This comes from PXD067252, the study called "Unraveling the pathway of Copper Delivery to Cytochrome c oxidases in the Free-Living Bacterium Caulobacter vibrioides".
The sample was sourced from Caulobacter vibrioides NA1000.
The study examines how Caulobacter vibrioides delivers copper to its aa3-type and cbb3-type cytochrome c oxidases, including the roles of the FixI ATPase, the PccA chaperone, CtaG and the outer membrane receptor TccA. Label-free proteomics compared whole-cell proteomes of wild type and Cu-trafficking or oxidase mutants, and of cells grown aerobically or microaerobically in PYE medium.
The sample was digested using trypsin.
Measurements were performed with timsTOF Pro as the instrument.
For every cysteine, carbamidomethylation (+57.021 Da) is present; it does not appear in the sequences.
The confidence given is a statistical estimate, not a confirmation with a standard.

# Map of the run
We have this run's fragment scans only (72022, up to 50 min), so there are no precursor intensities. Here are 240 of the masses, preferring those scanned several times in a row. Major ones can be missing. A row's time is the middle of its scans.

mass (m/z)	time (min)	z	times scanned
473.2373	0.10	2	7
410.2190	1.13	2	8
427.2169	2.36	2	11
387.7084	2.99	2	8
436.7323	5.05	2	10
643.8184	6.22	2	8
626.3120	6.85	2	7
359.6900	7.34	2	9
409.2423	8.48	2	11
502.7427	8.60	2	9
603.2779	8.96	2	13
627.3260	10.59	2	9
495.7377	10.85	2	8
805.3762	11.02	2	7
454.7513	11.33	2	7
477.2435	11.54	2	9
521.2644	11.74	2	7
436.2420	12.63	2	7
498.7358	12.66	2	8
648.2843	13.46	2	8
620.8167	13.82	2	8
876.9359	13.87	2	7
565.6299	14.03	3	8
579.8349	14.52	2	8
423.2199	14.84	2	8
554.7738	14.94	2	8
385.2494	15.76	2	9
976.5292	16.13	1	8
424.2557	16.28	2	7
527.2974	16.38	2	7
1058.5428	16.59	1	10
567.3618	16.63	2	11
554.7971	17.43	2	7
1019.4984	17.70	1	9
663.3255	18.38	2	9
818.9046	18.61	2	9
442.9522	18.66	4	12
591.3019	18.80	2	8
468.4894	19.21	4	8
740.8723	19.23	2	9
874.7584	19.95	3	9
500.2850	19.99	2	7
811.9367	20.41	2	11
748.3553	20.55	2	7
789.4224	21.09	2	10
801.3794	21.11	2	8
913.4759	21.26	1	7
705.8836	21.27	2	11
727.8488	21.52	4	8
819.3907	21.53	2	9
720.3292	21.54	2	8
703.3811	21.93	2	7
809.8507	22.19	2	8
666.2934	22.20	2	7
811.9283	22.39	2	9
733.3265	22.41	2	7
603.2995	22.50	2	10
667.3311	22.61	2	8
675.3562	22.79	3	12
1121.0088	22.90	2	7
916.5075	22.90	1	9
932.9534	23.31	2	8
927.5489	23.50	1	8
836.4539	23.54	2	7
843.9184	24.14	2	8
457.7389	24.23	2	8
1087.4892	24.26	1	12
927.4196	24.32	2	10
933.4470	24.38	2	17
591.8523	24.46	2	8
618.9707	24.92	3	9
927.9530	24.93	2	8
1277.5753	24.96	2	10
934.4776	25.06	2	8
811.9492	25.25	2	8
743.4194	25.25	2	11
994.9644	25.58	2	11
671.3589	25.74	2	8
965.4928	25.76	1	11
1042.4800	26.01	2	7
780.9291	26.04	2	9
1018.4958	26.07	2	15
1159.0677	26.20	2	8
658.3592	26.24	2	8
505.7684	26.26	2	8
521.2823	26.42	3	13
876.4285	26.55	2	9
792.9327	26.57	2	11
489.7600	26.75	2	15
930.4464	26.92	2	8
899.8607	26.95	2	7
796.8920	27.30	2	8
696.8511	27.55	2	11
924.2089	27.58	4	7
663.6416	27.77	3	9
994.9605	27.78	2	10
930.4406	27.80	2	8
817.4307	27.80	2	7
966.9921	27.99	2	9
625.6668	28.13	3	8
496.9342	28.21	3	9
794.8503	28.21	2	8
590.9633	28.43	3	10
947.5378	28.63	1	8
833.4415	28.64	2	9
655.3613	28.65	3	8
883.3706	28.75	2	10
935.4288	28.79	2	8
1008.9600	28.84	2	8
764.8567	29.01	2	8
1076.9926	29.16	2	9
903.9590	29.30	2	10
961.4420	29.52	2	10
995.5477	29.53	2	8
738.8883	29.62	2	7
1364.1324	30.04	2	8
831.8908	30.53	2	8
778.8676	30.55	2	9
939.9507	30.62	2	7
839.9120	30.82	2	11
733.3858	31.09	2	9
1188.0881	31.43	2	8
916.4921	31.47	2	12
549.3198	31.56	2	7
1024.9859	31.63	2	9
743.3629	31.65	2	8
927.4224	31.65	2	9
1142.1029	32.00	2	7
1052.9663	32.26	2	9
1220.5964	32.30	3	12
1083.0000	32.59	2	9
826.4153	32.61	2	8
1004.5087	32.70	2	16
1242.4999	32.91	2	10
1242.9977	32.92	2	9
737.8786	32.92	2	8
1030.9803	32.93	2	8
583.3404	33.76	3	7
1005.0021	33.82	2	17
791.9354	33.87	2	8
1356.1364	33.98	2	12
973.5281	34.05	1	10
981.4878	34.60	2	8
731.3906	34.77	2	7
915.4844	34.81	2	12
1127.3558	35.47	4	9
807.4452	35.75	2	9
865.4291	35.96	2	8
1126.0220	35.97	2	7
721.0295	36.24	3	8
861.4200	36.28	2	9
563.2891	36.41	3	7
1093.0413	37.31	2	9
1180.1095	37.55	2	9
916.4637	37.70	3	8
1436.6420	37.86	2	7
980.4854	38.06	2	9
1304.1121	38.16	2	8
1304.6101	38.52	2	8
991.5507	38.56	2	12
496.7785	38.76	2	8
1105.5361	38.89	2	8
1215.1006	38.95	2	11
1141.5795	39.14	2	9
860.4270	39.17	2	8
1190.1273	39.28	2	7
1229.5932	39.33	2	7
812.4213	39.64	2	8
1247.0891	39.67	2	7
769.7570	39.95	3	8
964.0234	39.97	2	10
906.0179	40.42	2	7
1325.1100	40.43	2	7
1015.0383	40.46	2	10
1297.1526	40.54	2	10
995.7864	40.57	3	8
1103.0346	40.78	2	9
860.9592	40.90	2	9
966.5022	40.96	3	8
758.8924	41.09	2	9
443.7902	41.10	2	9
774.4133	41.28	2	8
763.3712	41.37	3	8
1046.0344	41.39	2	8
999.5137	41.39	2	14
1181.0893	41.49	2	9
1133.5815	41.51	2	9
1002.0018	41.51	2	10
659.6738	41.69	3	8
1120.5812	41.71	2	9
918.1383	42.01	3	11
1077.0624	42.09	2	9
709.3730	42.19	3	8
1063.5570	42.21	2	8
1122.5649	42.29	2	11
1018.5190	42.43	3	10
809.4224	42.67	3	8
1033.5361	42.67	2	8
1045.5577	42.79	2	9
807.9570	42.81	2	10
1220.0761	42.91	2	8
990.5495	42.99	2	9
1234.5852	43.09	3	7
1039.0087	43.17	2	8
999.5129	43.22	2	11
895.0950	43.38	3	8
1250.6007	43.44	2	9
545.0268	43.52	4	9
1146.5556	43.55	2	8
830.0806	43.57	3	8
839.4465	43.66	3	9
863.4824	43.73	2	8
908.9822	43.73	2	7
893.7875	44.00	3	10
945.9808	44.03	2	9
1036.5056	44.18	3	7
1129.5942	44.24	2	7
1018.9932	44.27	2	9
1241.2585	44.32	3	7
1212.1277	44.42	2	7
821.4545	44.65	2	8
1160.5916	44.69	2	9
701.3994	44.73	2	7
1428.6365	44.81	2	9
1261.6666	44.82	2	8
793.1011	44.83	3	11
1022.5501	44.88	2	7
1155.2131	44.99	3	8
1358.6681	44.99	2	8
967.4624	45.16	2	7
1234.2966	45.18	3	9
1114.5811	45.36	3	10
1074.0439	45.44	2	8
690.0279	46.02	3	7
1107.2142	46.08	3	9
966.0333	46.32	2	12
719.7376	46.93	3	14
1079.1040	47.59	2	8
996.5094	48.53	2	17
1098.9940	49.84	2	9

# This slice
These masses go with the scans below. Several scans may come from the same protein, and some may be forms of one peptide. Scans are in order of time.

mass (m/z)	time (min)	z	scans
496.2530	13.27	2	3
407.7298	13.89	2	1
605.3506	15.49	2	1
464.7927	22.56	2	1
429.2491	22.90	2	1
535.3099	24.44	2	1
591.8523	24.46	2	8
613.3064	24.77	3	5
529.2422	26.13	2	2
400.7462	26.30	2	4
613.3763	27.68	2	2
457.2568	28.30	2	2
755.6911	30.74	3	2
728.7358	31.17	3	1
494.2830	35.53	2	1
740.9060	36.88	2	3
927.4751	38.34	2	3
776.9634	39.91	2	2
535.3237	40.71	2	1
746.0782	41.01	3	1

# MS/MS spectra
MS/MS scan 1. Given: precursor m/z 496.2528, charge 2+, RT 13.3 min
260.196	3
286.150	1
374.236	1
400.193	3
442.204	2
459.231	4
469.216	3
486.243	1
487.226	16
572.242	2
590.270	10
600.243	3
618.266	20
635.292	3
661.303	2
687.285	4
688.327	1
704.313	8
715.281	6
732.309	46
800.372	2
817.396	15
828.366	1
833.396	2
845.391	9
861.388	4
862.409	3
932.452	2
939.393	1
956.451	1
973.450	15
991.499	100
ID: RENSMNIK - very high, 99%
Protein: Small ribosomal subunit protein uS13 (rpsM, B8H4F6)
Peak assignments:
- y2, 260.20
- b2, 286.15
- y3, 374.24
- b3, 400.19
- a4, 459.23
- b4-H2O, 469.22
- b4, 487.23
- a5, 590.27
- b5, 618.27
- a6, 704.31
- b6-NH3, 715.28
- b6, 732.31
- a7, 817.40
- b7-NH3, 828.37
- b7, 845.39
- prec, 991.50

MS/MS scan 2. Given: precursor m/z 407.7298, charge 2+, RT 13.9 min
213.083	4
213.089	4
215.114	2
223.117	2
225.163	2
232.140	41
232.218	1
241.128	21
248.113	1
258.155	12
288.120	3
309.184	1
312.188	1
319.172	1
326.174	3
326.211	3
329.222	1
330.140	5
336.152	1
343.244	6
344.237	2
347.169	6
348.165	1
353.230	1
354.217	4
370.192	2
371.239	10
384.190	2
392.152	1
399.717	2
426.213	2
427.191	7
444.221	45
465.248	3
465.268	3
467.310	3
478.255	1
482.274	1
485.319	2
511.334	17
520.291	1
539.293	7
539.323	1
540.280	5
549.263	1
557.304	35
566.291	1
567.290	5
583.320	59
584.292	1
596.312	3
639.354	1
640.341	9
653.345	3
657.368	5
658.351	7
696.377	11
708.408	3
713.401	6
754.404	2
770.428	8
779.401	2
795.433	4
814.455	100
ID: TRLPDGR - very high, 99%
Protein: Riboflavin biosynthesis protein (CCNA_00740, A0A0H3C659)
Peak assignments:
- int(PD), 213.09
- y2-NH3, 215.11
- y2, 232.14
- b2-NH3, 241.13
- b2, 258.16
- int(LPD), 326.17
- y3-NH3, 330.14
- a3, 343.24
- y3, 347.17
- b3-H2O, 353.23
- b3-NH3, 354.22
- b3, 371.24
- y4-H2O, 426.21
- y4-NH3, 427.19
- y4, 444.22
- int(RLPD), 482.27
- y5-H2O, 539.29
- y5-NH3, 540.28
- y5, 557.30
- b5-NH3, 566.29
- b5, 583.32
- b6, 640.34
- y6-NH3, 696.38
- y6, 713.40
- prec, 814.46

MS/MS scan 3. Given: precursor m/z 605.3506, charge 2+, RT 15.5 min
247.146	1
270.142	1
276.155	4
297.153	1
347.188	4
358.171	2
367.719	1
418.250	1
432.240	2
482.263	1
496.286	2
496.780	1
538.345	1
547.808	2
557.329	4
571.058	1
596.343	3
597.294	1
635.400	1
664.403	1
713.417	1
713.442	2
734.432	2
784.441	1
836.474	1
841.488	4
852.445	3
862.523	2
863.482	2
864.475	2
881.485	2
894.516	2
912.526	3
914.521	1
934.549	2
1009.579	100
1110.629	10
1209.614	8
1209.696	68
ID: VTPAQRPIAEK - very high, 99%
Protein: Peptide methionine sulfoxide reductase MsrA 2 (msrA2, Q9A9E9)
Peak assignments:
- int(TPA), 270.14
- y2, 276.16
- int(PAQ), 297.15
- y3, 347.19
- y9-H2O++, 496.29
- y9-NH3++, 496.78
- y5, 557.33
- prec-H2O++, 596.34
- y7, 841.49
- y8-H2O, 894.52
- y8, 912.53
- b9, 934.55
- y9, 1009.58
- y10, 1110.63
- prec, 1209.70

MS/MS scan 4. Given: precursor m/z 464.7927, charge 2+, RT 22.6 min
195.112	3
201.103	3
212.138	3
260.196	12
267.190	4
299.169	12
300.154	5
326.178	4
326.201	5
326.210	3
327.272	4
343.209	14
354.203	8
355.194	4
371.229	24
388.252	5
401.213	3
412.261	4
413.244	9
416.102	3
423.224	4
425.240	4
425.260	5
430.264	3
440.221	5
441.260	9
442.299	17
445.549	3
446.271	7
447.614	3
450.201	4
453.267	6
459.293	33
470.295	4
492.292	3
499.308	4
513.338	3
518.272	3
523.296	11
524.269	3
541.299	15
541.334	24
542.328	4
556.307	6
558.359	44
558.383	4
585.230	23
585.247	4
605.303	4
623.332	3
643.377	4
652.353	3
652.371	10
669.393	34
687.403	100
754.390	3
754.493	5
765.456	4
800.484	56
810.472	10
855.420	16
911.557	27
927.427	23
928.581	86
ID: KLEVAQLK - very high, 99%
Protein: Protein GrpE (grpE, B8GXP4)
Peak assignments:
- y2, 260.20
- int(VAQ), 299.17
- int(EVA), 300.15
- b3-NH3, 354.20
- b3, 371.23
- y3, 388.25
- a4, 442.30
- b4-NH3, 453.27
- y4, 459.29
- b4, 470.30
- a5, 513.34
- b5, 541.33
- y5, 558.36
- b6-NH3, 652.37
- b6, 669.39
- y6, 687.40
- b7-NH3, 765.46
- y7, 800.48
- prec, 928.58

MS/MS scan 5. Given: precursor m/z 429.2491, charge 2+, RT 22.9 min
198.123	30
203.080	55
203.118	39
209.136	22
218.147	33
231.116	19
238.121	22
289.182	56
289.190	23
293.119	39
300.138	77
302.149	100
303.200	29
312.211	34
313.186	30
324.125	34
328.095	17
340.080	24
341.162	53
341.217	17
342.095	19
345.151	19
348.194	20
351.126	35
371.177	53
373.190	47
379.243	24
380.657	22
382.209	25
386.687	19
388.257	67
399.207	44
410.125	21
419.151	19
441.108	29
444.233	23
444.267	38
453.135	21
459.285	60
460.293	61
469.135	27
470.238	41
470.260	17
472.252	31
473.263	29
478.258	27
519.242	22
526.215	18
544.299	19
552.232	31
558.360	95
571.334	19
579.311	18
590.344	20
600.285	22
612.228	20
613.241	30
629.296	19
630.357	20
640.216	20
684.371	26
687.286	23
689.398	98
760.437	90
ID: PAMVAVAAK - very high, 99%
Protein: Protein GrpE (grpE, B8GXP4)
Peak assignments:
- y2, 218.15
- y3, 289.19
- b3, 300.14
- int(AVAA), 313.19
- int(VAVA), 341.22
- int(AMVA), 373.19
- y4, 388.26
- b4, 399.21
- y5, 459.29
- b5, 470.24
- y6, 558.36
- y7, 689.40
- y8, 760.44

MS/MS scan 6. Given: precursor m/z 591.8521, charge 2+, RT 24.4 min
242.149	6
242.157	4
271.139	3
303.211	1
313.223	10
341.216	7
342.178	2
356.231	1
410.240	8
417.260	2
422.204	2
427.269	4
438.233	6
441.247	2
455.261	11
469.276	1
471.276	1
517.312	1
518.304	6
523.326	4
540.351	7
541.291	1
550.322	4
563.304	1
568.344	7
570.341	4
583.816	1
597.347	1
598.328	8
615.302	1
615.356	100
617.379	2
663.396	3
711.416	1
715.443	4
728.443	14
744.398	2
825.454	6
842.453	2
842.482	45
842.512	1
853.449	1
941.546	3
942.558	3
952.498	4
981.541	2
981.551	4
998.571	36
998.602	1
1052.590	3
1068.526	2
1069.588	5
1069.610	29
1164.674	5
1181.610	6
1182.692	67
ID: IAGVNIPTNKR - very high, 99%
Protein: Small ribosomal subunit protein uS13 (rpsM, B8H4F6)
Peak assignments:
- b3, 242.15
- int(GVN), 271.14
- y2, 303.21
- a4, 313.22
- b4, 341.22
- int(AGVN), 342.18
- y3, 417.26
- b5-NH3, 438.23
- int(PTNK), 441.25
- b5, 455.26
- y8++, 471.28
- y4, 518.30
- a6, 540.35
- b6, 568.34
- y5-H2O, 597.35
- y5-NH3, 598.33
- y5, 615.36
- y6-NH3, 711.42
- y6, 728.44
- y7-NH3, 825.45
- y7, 842.48
- y8, 941.55
- y9-NH3, 981.55
- y9, 998.57
- y10-NH3, 1052.59
- y10, 1069.61
- prec, 1182.69

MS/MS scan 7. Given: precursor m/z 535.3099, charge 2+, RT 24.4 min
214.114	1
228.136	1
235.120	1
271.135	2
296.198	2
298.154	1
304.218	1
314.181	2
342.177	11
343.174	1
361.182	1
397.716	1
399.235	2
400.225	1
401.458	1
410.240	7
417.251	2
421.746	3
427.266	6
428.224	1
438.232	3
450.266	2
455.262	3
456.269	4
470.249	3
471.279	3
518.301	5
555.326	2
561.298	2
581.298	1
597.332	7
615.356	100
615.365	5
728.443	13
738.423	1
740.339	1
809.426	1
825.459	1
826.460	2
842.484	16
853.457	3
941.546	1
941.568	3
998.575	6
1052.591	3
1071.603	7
Relative to scan 6, the neutral mass is about 113.08 Da lighter. Recurring here: scan 6's y3, y4, y5, y6, y7, y8, y8++ and y9. Shifted by that mass: that scan's b4 to 228.14 (b3 here), b5 to 342.18 (b4 here), b6 to 455.26 (b5 here).
ID: AGVNIPTNKR - very high, 99%
Protein: Small ribosomal subunit protein uS13 (rpsM, B8H4F6)
Peak assignments:
- b3, 228.14
- a4, 314.18
- b4, 342.18
- y3-NH3, 400.23
- y3, 417.25
- y7++, 421.75
- a5, 427.27
- b5-NH3, 438.23
- b5, 455.26
- y8++, 471.28
- y4, 518.30
- y5, 615.36
- y6, 728.44
- y7-NH3, 825.46
- y7, 842.48
- y8, 941.55
- y9, 998.58

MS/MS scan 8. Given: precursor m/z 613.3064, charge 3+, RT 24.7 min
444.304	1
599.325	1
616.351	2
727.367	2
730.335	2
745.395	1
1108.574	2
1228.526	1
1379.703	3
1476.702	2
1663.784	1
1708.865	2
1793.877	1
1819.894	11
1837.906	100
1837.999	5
ID: ETIDRDYTVEGDLRR - high, 90%
Protein: Small ribosomal subunit protein uS13 (rpsM, B8H4F6)
Peak assignments:
- y3, 444.30
- y5-NH3, 599.33
- y5, 616.35
- b6, 730.34
- y6, 745.40
- y9, 1108.57
- y11, 1379.70
- b14, 1663.78
- y14, 1708.87
- prec, 1837.91

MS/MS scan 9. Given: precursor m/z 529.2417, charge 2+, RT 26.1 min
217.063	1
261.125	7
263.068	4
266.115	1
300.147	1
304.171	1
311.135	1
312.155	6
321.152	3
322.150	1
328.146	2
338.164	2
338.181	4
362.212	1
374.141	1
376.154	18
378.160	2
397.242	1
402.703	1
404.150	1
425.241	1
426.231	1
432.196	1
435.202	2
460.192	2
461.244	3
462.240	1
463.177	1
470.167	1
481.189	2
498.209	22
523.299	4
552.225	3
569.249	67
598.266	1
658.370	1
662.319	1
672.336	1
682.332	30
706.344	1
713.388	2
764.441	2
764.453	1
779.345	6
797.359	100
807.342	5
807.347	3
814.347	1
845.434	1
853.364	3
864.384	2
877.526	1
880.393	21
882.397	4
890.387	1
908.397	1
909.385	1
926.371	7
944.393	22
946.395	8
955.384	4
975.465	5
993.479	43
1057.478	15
ID: LM(ox)DLACYR - very high, 99%
Protein: Small ribosomal subunit protein uS13 (rpsM, B8H4F6)
Peak assignments:
- b2, 261.13
- int(M(ox)D), 263.07
- b3-CH4SO, 312.16
- y2-NH3, 321.15
- y2, 338.18
- b3, 376.15
- b4-CH4SO, 425.24
- y3-NH3, 481.19
- y3, 498.21
- y4-NH3, 552.23
- y4, 569.25
- y5, 682.33
- y6-H2O, 779.35
- y6, 797.36
- y7-CH4SO, 880.39
- y7, 944.39
- prec, 1057.48

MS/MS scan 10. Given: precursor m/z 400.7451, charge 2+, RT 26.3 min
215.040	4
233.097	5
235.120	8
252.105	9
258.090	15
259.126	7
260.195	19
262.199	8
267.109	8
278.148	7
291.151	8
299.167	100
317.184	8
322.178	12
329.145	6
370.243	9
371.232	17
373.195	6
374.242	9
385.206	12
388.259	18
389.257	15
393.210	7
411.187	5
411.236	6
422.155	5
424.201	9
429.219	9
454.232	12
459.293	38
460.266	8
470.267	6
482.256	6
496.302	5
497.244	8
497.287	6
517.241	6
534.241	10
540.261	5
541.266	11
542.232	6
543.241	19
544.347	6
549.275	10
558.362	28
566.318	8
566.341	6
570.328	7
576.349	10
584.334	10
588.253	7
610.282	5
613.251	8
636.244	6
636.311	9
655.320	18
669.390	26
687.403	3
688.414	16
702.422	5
Relative to scan 4, this peptide measures about 128.10 Da lighter. The peaks in common include that scan's y2, y3, y4, y5 and y6.
ID: LEVAQLK - very high, 99%
Protein: Protein GrpE (grpE, B8GXP4)
Peak assignments:
- y2, 260.20
- y3-H2O, 370.24
- y3-NH3, 371.23
- y3, 388.26
- y4, 459.29
- y5, 558.36
- y6-H2O, 669.39
- y6, 687.40

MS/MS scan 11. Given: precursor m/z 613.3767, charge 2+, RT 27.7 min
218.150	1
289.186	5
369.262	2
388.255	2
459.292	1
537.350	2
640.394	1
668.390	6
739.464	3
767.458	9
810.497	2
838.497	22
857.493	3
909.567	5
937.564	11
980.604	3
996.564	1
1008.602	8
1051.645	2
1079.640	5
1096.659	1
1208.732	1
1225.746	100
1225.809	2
Relative to scan 5, the neutral mass is about 368.26 Da heavier. Shared peaks include scan 5's y2, y3, y4 and y5. Shifted by that mass: scan 5's b3 to 668.39 (b6 here), b4 to 767.46 (b7 here), b5 to 838.50 (b8 here).
ID: LVRPAMVAVAAK - very high, 99%
Protein: Protein GrpE (grpE, B8GXP4)
Peak assignments:
- y2, 218.15
- y3, 289.19
- b3, 369.26
- y4, 388.26
- y5, 459.29
- b5, 537.35
- a6, 640.39
- b6, 668.39
- a7, 739.46
- b7, 767.46
- a8, 810.50
- b8, 838.50
- y9, 857.49
- a9, 909.57
- b9, 937.56
- a10, 980.60
- y10-NH3, 996.56
- b10, 1008.60
- a11, 1051.65
- b11, 1079.64
- prec, 1225.75

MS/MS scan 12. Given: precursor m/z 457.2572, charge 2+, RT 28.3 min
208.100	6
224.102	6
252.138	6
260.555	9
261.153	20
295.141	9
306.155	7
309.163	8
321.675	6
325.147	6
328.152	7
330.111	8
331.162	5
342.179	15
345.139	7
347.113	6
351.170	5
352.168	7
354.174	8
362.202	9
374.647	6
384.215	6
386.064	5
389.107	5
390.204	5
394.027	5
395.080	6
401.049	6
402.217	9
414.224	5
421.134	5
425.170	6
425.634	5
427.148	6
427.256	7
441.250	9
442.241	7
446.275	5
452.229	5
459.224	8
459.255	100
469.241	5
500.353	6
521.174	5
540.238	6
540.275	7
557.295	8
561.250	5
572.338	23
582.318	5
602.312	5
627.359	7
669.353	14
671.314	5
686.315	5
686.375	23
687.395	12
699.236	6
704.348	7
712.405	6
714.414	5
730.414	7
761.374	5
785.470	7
Against scan 7, the neutral mass is about 156.11 Da lighter. Recurring here: that scan's b4. Moved by the same mass: scan 7's y3 to 261.15 (y2 here), y4 to 362.20 (y3 here), y5 to 459.26 (y4 here), y6 to 572.34 (y5 here), y7 to 686.38 (y6 here).
ID: AGVNIPTNK - very high, 99%
Protein: Small ribosomal subunit protein uS13 (rpsM, B8H4F6)
Peak assignments:
- y2, 261.15
- b4-NH3, 325.15
- b4, 342.18
- y3, 362.20
- y4-H2O, 441.25
- y4, 459.26
- y5, 572.34
- y6-NH3, 669.35
- y6, 686.38

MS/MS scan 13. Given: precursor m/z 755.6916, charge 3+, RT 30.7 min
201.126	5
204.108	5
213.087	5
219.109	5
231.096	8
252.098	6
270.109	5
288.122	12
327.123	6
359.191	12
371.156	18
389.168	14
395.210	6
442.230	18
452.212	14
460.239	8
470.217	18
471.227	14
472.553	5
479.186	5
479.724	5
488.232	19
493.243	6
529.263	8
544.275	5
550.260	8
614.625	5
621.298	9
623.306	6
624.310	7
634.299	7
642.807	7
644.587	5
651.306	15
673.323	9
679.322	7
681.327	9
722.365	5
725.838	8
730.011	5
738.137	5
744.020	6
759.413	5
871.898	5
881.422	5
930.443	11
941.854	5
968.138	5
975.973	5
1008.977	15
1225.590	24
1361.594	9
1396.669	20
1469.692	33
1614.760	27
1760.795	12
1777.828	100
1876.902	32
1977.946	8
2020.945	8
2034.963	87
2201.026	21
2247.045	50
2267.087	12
ID: TEGTVYFANGPAVNYHNAPDK - very high, 99%
Protein: Long-chain-fatty-acid--CoA ligase (CCNA_00993, A0A0H3C678)
Peak assignments:
- int(TV), 201.13
- b2-H2O, 213.09
- b2, 231.10
- b3-H2O, 270.11
- b3, 288.12
- y3, 359.19
- b4-H2O, 371.16
- b4, 389.17
- a5, 460.24
- b5-H2O, 470.22
- y8++, 479.72
- b5, 488.23
- y9++, 529.26
- y5, 544.28
- a6, 623.31
- b6, 651.31
- y6, 681.33
- y14-NH3++, 725.84
- y17-NH3++, 930.44
- y19-H2O++, 1008.98
- y11, 1225.59
- y13, 1396.67
- y15, 1614.76
- y16-NH3, 1760.80
- y16, 1777.83
- y17, 1876.90
- y18, 1977.95
- y19, 2034.96

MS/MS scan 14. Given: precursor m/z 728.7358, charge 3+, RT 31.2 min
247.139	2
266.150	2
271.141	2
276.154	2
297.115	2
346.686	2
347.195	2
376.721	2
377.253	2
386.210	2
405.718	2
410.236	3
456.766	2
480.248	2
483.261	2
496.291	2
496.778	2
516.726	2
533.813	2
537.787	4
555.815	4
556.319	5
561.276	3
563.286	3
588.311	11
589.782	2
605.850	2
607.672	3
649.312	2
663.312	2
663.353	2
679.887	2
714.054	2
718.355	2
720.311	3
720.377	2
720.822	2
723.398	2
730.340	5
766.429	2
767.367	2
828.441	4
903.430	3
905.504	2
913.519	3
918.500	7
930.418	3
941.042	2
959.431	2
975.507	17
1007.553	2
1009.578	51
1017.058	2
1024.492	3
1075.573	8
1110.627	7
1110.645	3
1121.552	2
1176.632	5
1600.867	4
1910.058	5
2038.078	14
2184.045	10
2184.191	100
Against scan 3, the neutral mass is about 974.50 Da heavier. The peaks in common include scan 3's y2, y3, y9 and y10.
ID: GPSYRPAVFVTPAQRPIAEK - high, 90%
Protein: Peptide methionine sulfoxide reductase MsrA 2 (msrA2, Q9A9E9)
Peak assignments:
- y2, 276.15
- y3, 347.20
- b8-H2O++, 405.72
- y8++, 456.77
- y9-H2O++, 496.29
- y9-NH3++, 496.78
- b10++, 537.79
- y10++, 555.82
- y10++ isotope, 556.32
- b5, 561.28
- b11++, 588.31
- b13-H2O++, 663.35
- b8, 828.44
- b9, 975.51
- y9, 1009.58
- y10, 1110.63
- b19, 2038.08
- prec, 2184.19

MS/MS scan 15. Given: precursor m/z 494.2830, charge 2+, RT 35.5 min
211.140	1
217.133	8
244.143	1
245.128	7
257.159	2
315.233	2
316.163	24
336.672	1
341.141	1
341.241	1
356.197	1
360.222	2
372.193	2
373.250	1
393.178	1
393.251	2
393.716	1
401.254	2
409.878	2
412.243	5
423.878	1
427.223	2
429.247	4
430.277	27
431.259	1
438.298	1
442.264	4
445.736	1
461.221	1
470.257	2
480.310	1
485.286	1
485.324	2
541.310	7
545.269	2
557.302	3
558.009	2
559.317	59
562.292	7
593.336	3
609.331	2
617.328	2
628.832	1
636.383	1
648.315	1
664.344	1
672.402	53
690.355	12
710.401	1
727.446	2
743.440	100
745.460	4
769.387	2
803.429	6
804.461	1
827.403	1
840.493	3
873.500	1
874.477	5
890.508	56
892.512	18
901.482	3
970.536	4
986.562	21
ID: PFAIEGVVR - very high, 99%
Protein: Riboflavin biosynthesis protein (CCNA_00740, A0A0H3C659)
Peak assignments:
- a2, 217.13
- b2, 245.13
- y2-NH3, 257.16
- b3, 316.16
- y3, 373.25
- a4, 401.25
- b4, 429.25
- y4, 430.28
- y5-H2O, 541.31
- y5, 559.32
- y6, 672.40
- y7, 743.44
- y8, 890.51

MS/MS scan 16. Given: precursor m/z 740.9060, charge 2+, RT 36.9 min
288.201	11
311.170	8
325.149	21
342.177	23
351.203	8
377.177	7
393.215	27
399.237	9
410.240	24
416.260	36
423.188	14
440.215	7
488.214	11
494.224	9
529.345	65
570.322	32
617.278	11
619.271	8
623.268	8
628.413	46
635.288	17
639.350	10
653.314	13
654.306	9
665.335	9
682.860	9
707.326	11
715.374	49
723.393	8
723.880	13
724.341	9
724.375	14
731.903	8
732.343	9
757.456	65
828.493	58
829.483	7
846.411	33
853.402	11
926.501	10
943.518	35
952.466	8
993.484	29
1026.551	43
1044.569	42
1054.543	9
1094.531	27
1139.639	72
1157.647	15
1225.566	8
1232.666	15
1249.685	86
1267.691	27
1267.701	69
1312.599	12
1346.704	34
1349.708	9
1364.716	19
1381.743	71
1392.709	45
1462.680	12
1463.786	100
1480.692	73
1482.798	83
ID: VNQLT(-h2o)DAEVLQIR - high, 85%
Protein: Small ribosomal subunit protein uS13 (rpsM, B8H4F6)
Peak assignments:
- y2, 288.20
- b3-NH3, 325.15
- b3, 342.18
- y3-NH3, 399.24
- y3, 416.26
- int(QLT(-h2o)D), 440.22
- y4, 529.35
- y10++, 570.32
- y5, 628.41
- y12-NH3++, 682.86
- b7-NH3, 707.33
- prec-H2O++, 731.90
- y6, 757.46
- y7, 828.49
- b8, 853.40
- y8-NH3, 926.50
- y8, 943.52
- b9, 952.47
- y9, 1026.55
- y10, 1139.64
- y11-H2O, 1249.69
- y11, 1267.70
- y12-NH3, 1364.72
- y12, 1381.74

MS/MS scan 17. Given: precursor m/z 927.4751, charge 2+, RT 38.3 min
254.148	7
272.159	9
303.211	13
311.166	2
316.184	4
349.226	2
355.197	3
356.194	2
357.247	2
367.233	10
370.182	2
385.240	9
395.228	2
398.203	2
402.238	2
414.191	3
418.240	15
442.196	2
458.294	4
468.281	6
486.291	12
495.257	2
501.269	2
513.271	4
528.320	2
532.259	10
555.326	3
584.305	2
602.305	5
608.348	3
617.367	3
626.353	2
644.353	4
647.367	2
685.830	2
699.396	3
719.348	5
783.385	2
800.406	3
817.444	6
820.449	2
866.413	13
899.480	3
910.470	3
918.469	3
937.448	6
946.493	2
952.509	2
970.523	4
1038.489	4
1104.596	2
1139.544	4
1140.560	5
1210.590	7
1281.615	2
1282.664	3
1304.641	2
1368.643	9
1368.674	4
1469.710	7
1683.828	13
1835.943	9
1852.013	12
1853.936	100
ID: not identified

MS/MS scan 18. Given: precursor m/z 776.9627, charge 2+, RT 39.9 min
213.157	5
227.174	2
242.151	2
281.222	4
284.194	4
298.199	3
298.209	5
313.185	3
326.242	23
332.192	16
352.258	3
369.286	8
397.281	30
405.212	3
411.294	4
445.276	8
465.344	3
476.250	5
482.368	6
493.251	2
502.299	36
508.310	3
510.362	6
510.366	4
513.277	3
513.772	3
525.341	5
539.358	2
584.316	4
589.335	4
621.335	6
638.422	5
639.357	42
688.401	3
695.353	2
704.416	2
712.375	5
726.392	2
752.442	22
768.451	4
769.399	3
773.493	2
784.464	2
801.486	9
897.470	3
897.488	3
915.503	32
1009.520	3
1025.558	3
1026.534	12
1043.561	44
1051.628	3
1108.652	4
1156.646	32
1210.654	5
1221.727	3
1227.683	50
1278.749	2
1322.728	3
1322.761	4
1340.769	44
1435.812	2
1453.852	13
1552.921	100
ID: VLIALQYIHGIGQK - very high, 99%
Protein: Small ribosomal subunit protein uS13 (rpsM, B8H4F6)
Peak assignments:
- b2, 213.16
- int(LI), 227.17
- int(LQ), 242.15
- int(ALQ), 313.19
- b3, 326.24
- y3, 332.19
- a4, 369.29
- b4, 397.28
- int(LQY), 405.21
- int(LIAL), 411.29
- y4, 445.28
- int(ALQY), 476.25
- a5, 482.37
- y5, 502.30
- b5, 510.37
- y9-NH3++, 513.77
- b6, 638.42
- y6, 639.36
- y7, 752.44
- prec-NH3++, 768.45
- a7, 773.49
- b7-NH3, 784.46
- b7, 801.49
- y8, 915.50
- y9-NH3, 1026.53
- y9, 1043.56
- b9, 1051.63
- b10, 1108.65
- y10, 1156.65
- y11-NH3, 1210.65
- b11, 1221.73
- y11, 1227.68
- b12, 1278.75
- y12, 1340.77
- y13, 1453.85
- prec, 1552.92

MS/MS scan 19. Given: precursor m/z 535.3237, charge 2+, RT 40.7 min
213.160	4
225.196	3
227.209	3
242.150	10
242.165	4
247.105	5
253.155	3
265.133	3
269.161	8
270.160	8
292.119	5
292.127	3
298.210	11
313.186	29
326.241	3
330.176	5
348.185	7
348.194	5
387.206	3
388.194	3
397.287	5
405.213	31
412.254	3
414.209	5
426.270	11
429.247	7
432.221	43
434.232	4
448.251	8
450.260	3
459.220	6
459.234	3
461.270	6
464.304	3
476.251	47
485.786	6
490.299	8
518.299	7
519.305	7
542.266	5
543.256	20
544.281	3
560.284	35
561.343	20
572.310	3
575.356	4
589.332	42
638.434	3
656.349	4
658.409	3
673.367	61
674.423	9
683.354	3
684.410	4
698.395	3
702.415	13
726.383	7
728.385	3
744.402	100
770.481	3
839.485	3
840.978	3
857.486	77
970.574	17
Against scan 18, the neutral mass is about 483.28 Da lighter. Shared peaks include that scan's b2, b3 and b4. Shifted by that mass: that scan's y7 to 269.16 (y2 here), y8 to 432.22 (y3 here), y9 to 560.28 (y4 here), y10 to 673.37 (y5 here), y11 to 744.40 (y6 here).
ID: VLIALQYIH - very high, 99%
Protein: Small ribosomal subunit protein uS13 (rpsM, B8H4F6)
Peak assignments:
- b2, 213.16
- int(LQ), 242.15
- y2, 269.16
- int(QY), 292.13
- int(LIA), 298.21
- int(ALQ), 313.19
- b3, 326.24
- b4, 397.29
- int(LQY), 405.21
- int(IALQ), 426.27
- y7++, 429.25
- y3, 432.22
- int(ALQY), 476.25
- y8++, 485.79
- int(LQYI), 518.30
- y4-NH3, 543.26
- y4, 560.28
- y5-NH3, 656.35
- y5, 673.37
- y6, 744.40
- y7, 857.49
- y8, 970.57

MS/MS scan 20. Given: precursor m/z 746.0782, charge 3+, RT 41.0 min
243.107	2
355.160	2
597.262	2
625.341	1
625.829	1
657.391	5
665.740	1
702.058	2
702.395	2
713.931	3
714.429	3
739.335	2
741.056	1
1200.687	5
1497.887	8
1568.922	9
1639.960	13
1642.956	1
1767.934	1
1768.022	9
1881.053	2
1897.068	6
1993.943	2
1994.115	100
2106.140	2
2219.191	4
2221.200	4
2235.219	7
ID: GGQPEQAAAILGRPFAIEGVVR - high, 90%
Protein: Riboflavin biosynthesis protein (CCNA_00740, A0A0H3C659)
Peak assignments:
- b3, 243.11
- int(QPE), 355.16
- b6, 597.26
- b13++, 625.34
- y12++, 657.39
- y13++, 713.93
- y13++ isotope, 714.43
- b8, 739.34
- y11, 1200.69
- y14, 1497.89
- y15, 1568.92
- y16, 1639.96
- y17, 1768.02
- y18, 1897.07
- y19, 1994.12

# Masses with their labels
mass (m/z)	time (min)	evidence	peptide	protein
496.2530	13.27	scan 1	RENSMNIK	rpsM
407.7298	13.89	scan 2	TRLPDGR	Riboflavin biosynthesis protein (A0A0H3C659)
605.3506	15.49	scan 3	VTPAQRPIAEK	msrA2
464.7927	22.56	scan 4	KLEVAQLK	grpE
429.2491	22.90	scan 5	PAMVAVAAK	grpE
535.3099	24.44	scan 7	AGVNIPTNKR	rpsM
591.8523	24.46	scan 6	IAGVNIPTNKR	rpsM
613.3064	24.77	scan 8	ETIDRDYTVEGDLRR	rpsM
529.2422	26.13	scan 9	LM(ox)DLACYR	rpsM
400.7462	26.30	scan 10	LEVAQLK	grpE
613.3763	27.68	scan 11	LVRPAMVAVAAK	grpE
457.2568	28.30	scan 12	AGVNIPTNK	rpsM
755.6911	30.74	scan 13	TEGTVYFANGPAVNYHNAPDK	Long-chain-fatty-acid--CoA ligase (A0A0H3C678)
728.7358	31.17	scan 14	GPSYRPAVFVTPAQRPIAEK	msrA2
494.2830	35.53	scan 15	PFAIEGVVR	Riboflavin biosynthesis protein (A0A0H3C659)
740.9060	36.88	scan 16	VNQLT(-h2o)DAEVLQIR	rpsM
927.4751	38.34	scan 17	unknown	-
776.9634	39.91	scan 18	VLIALQYIHGIGQK	rpsM
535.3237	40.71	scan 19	VLIALQYIH	rpsM
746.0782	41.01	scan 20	GGQPEQAAAILGRPFAIEGVVR	Riboflavin biosynthesis protein (A0A0H3C659)

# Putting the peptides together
- Scans 1, 6, 7, 8, 9, 12, 16, 18 and 19: 9 peptides of Small ribosomal subunit protein uS13 (rpsM, B8H4F6). These scans cover residues 4-28, 45-79 and 81-88 of its 122 residues.
- Scans 2, 15 and 20: 3 peptides of Riboflavin biosynthesis protein (CCNA_00740, A0A0H3C659). These scans cover residues 177-198 and 231-237 of its 313 residues.
- Scans 3 and 14: 2 peptides of Peptide methionine sulfoxide reductase MsrA 2 (msrA2, Q9A9E9). These scans cover residues 116-135 of its 196 residues.
- Scans 4, 5, 10 and 11: 4 peptides of Protein GrpE (grpE, B8GXP4). These scans cover residues 26-33 and 161-172 of its 208 residues.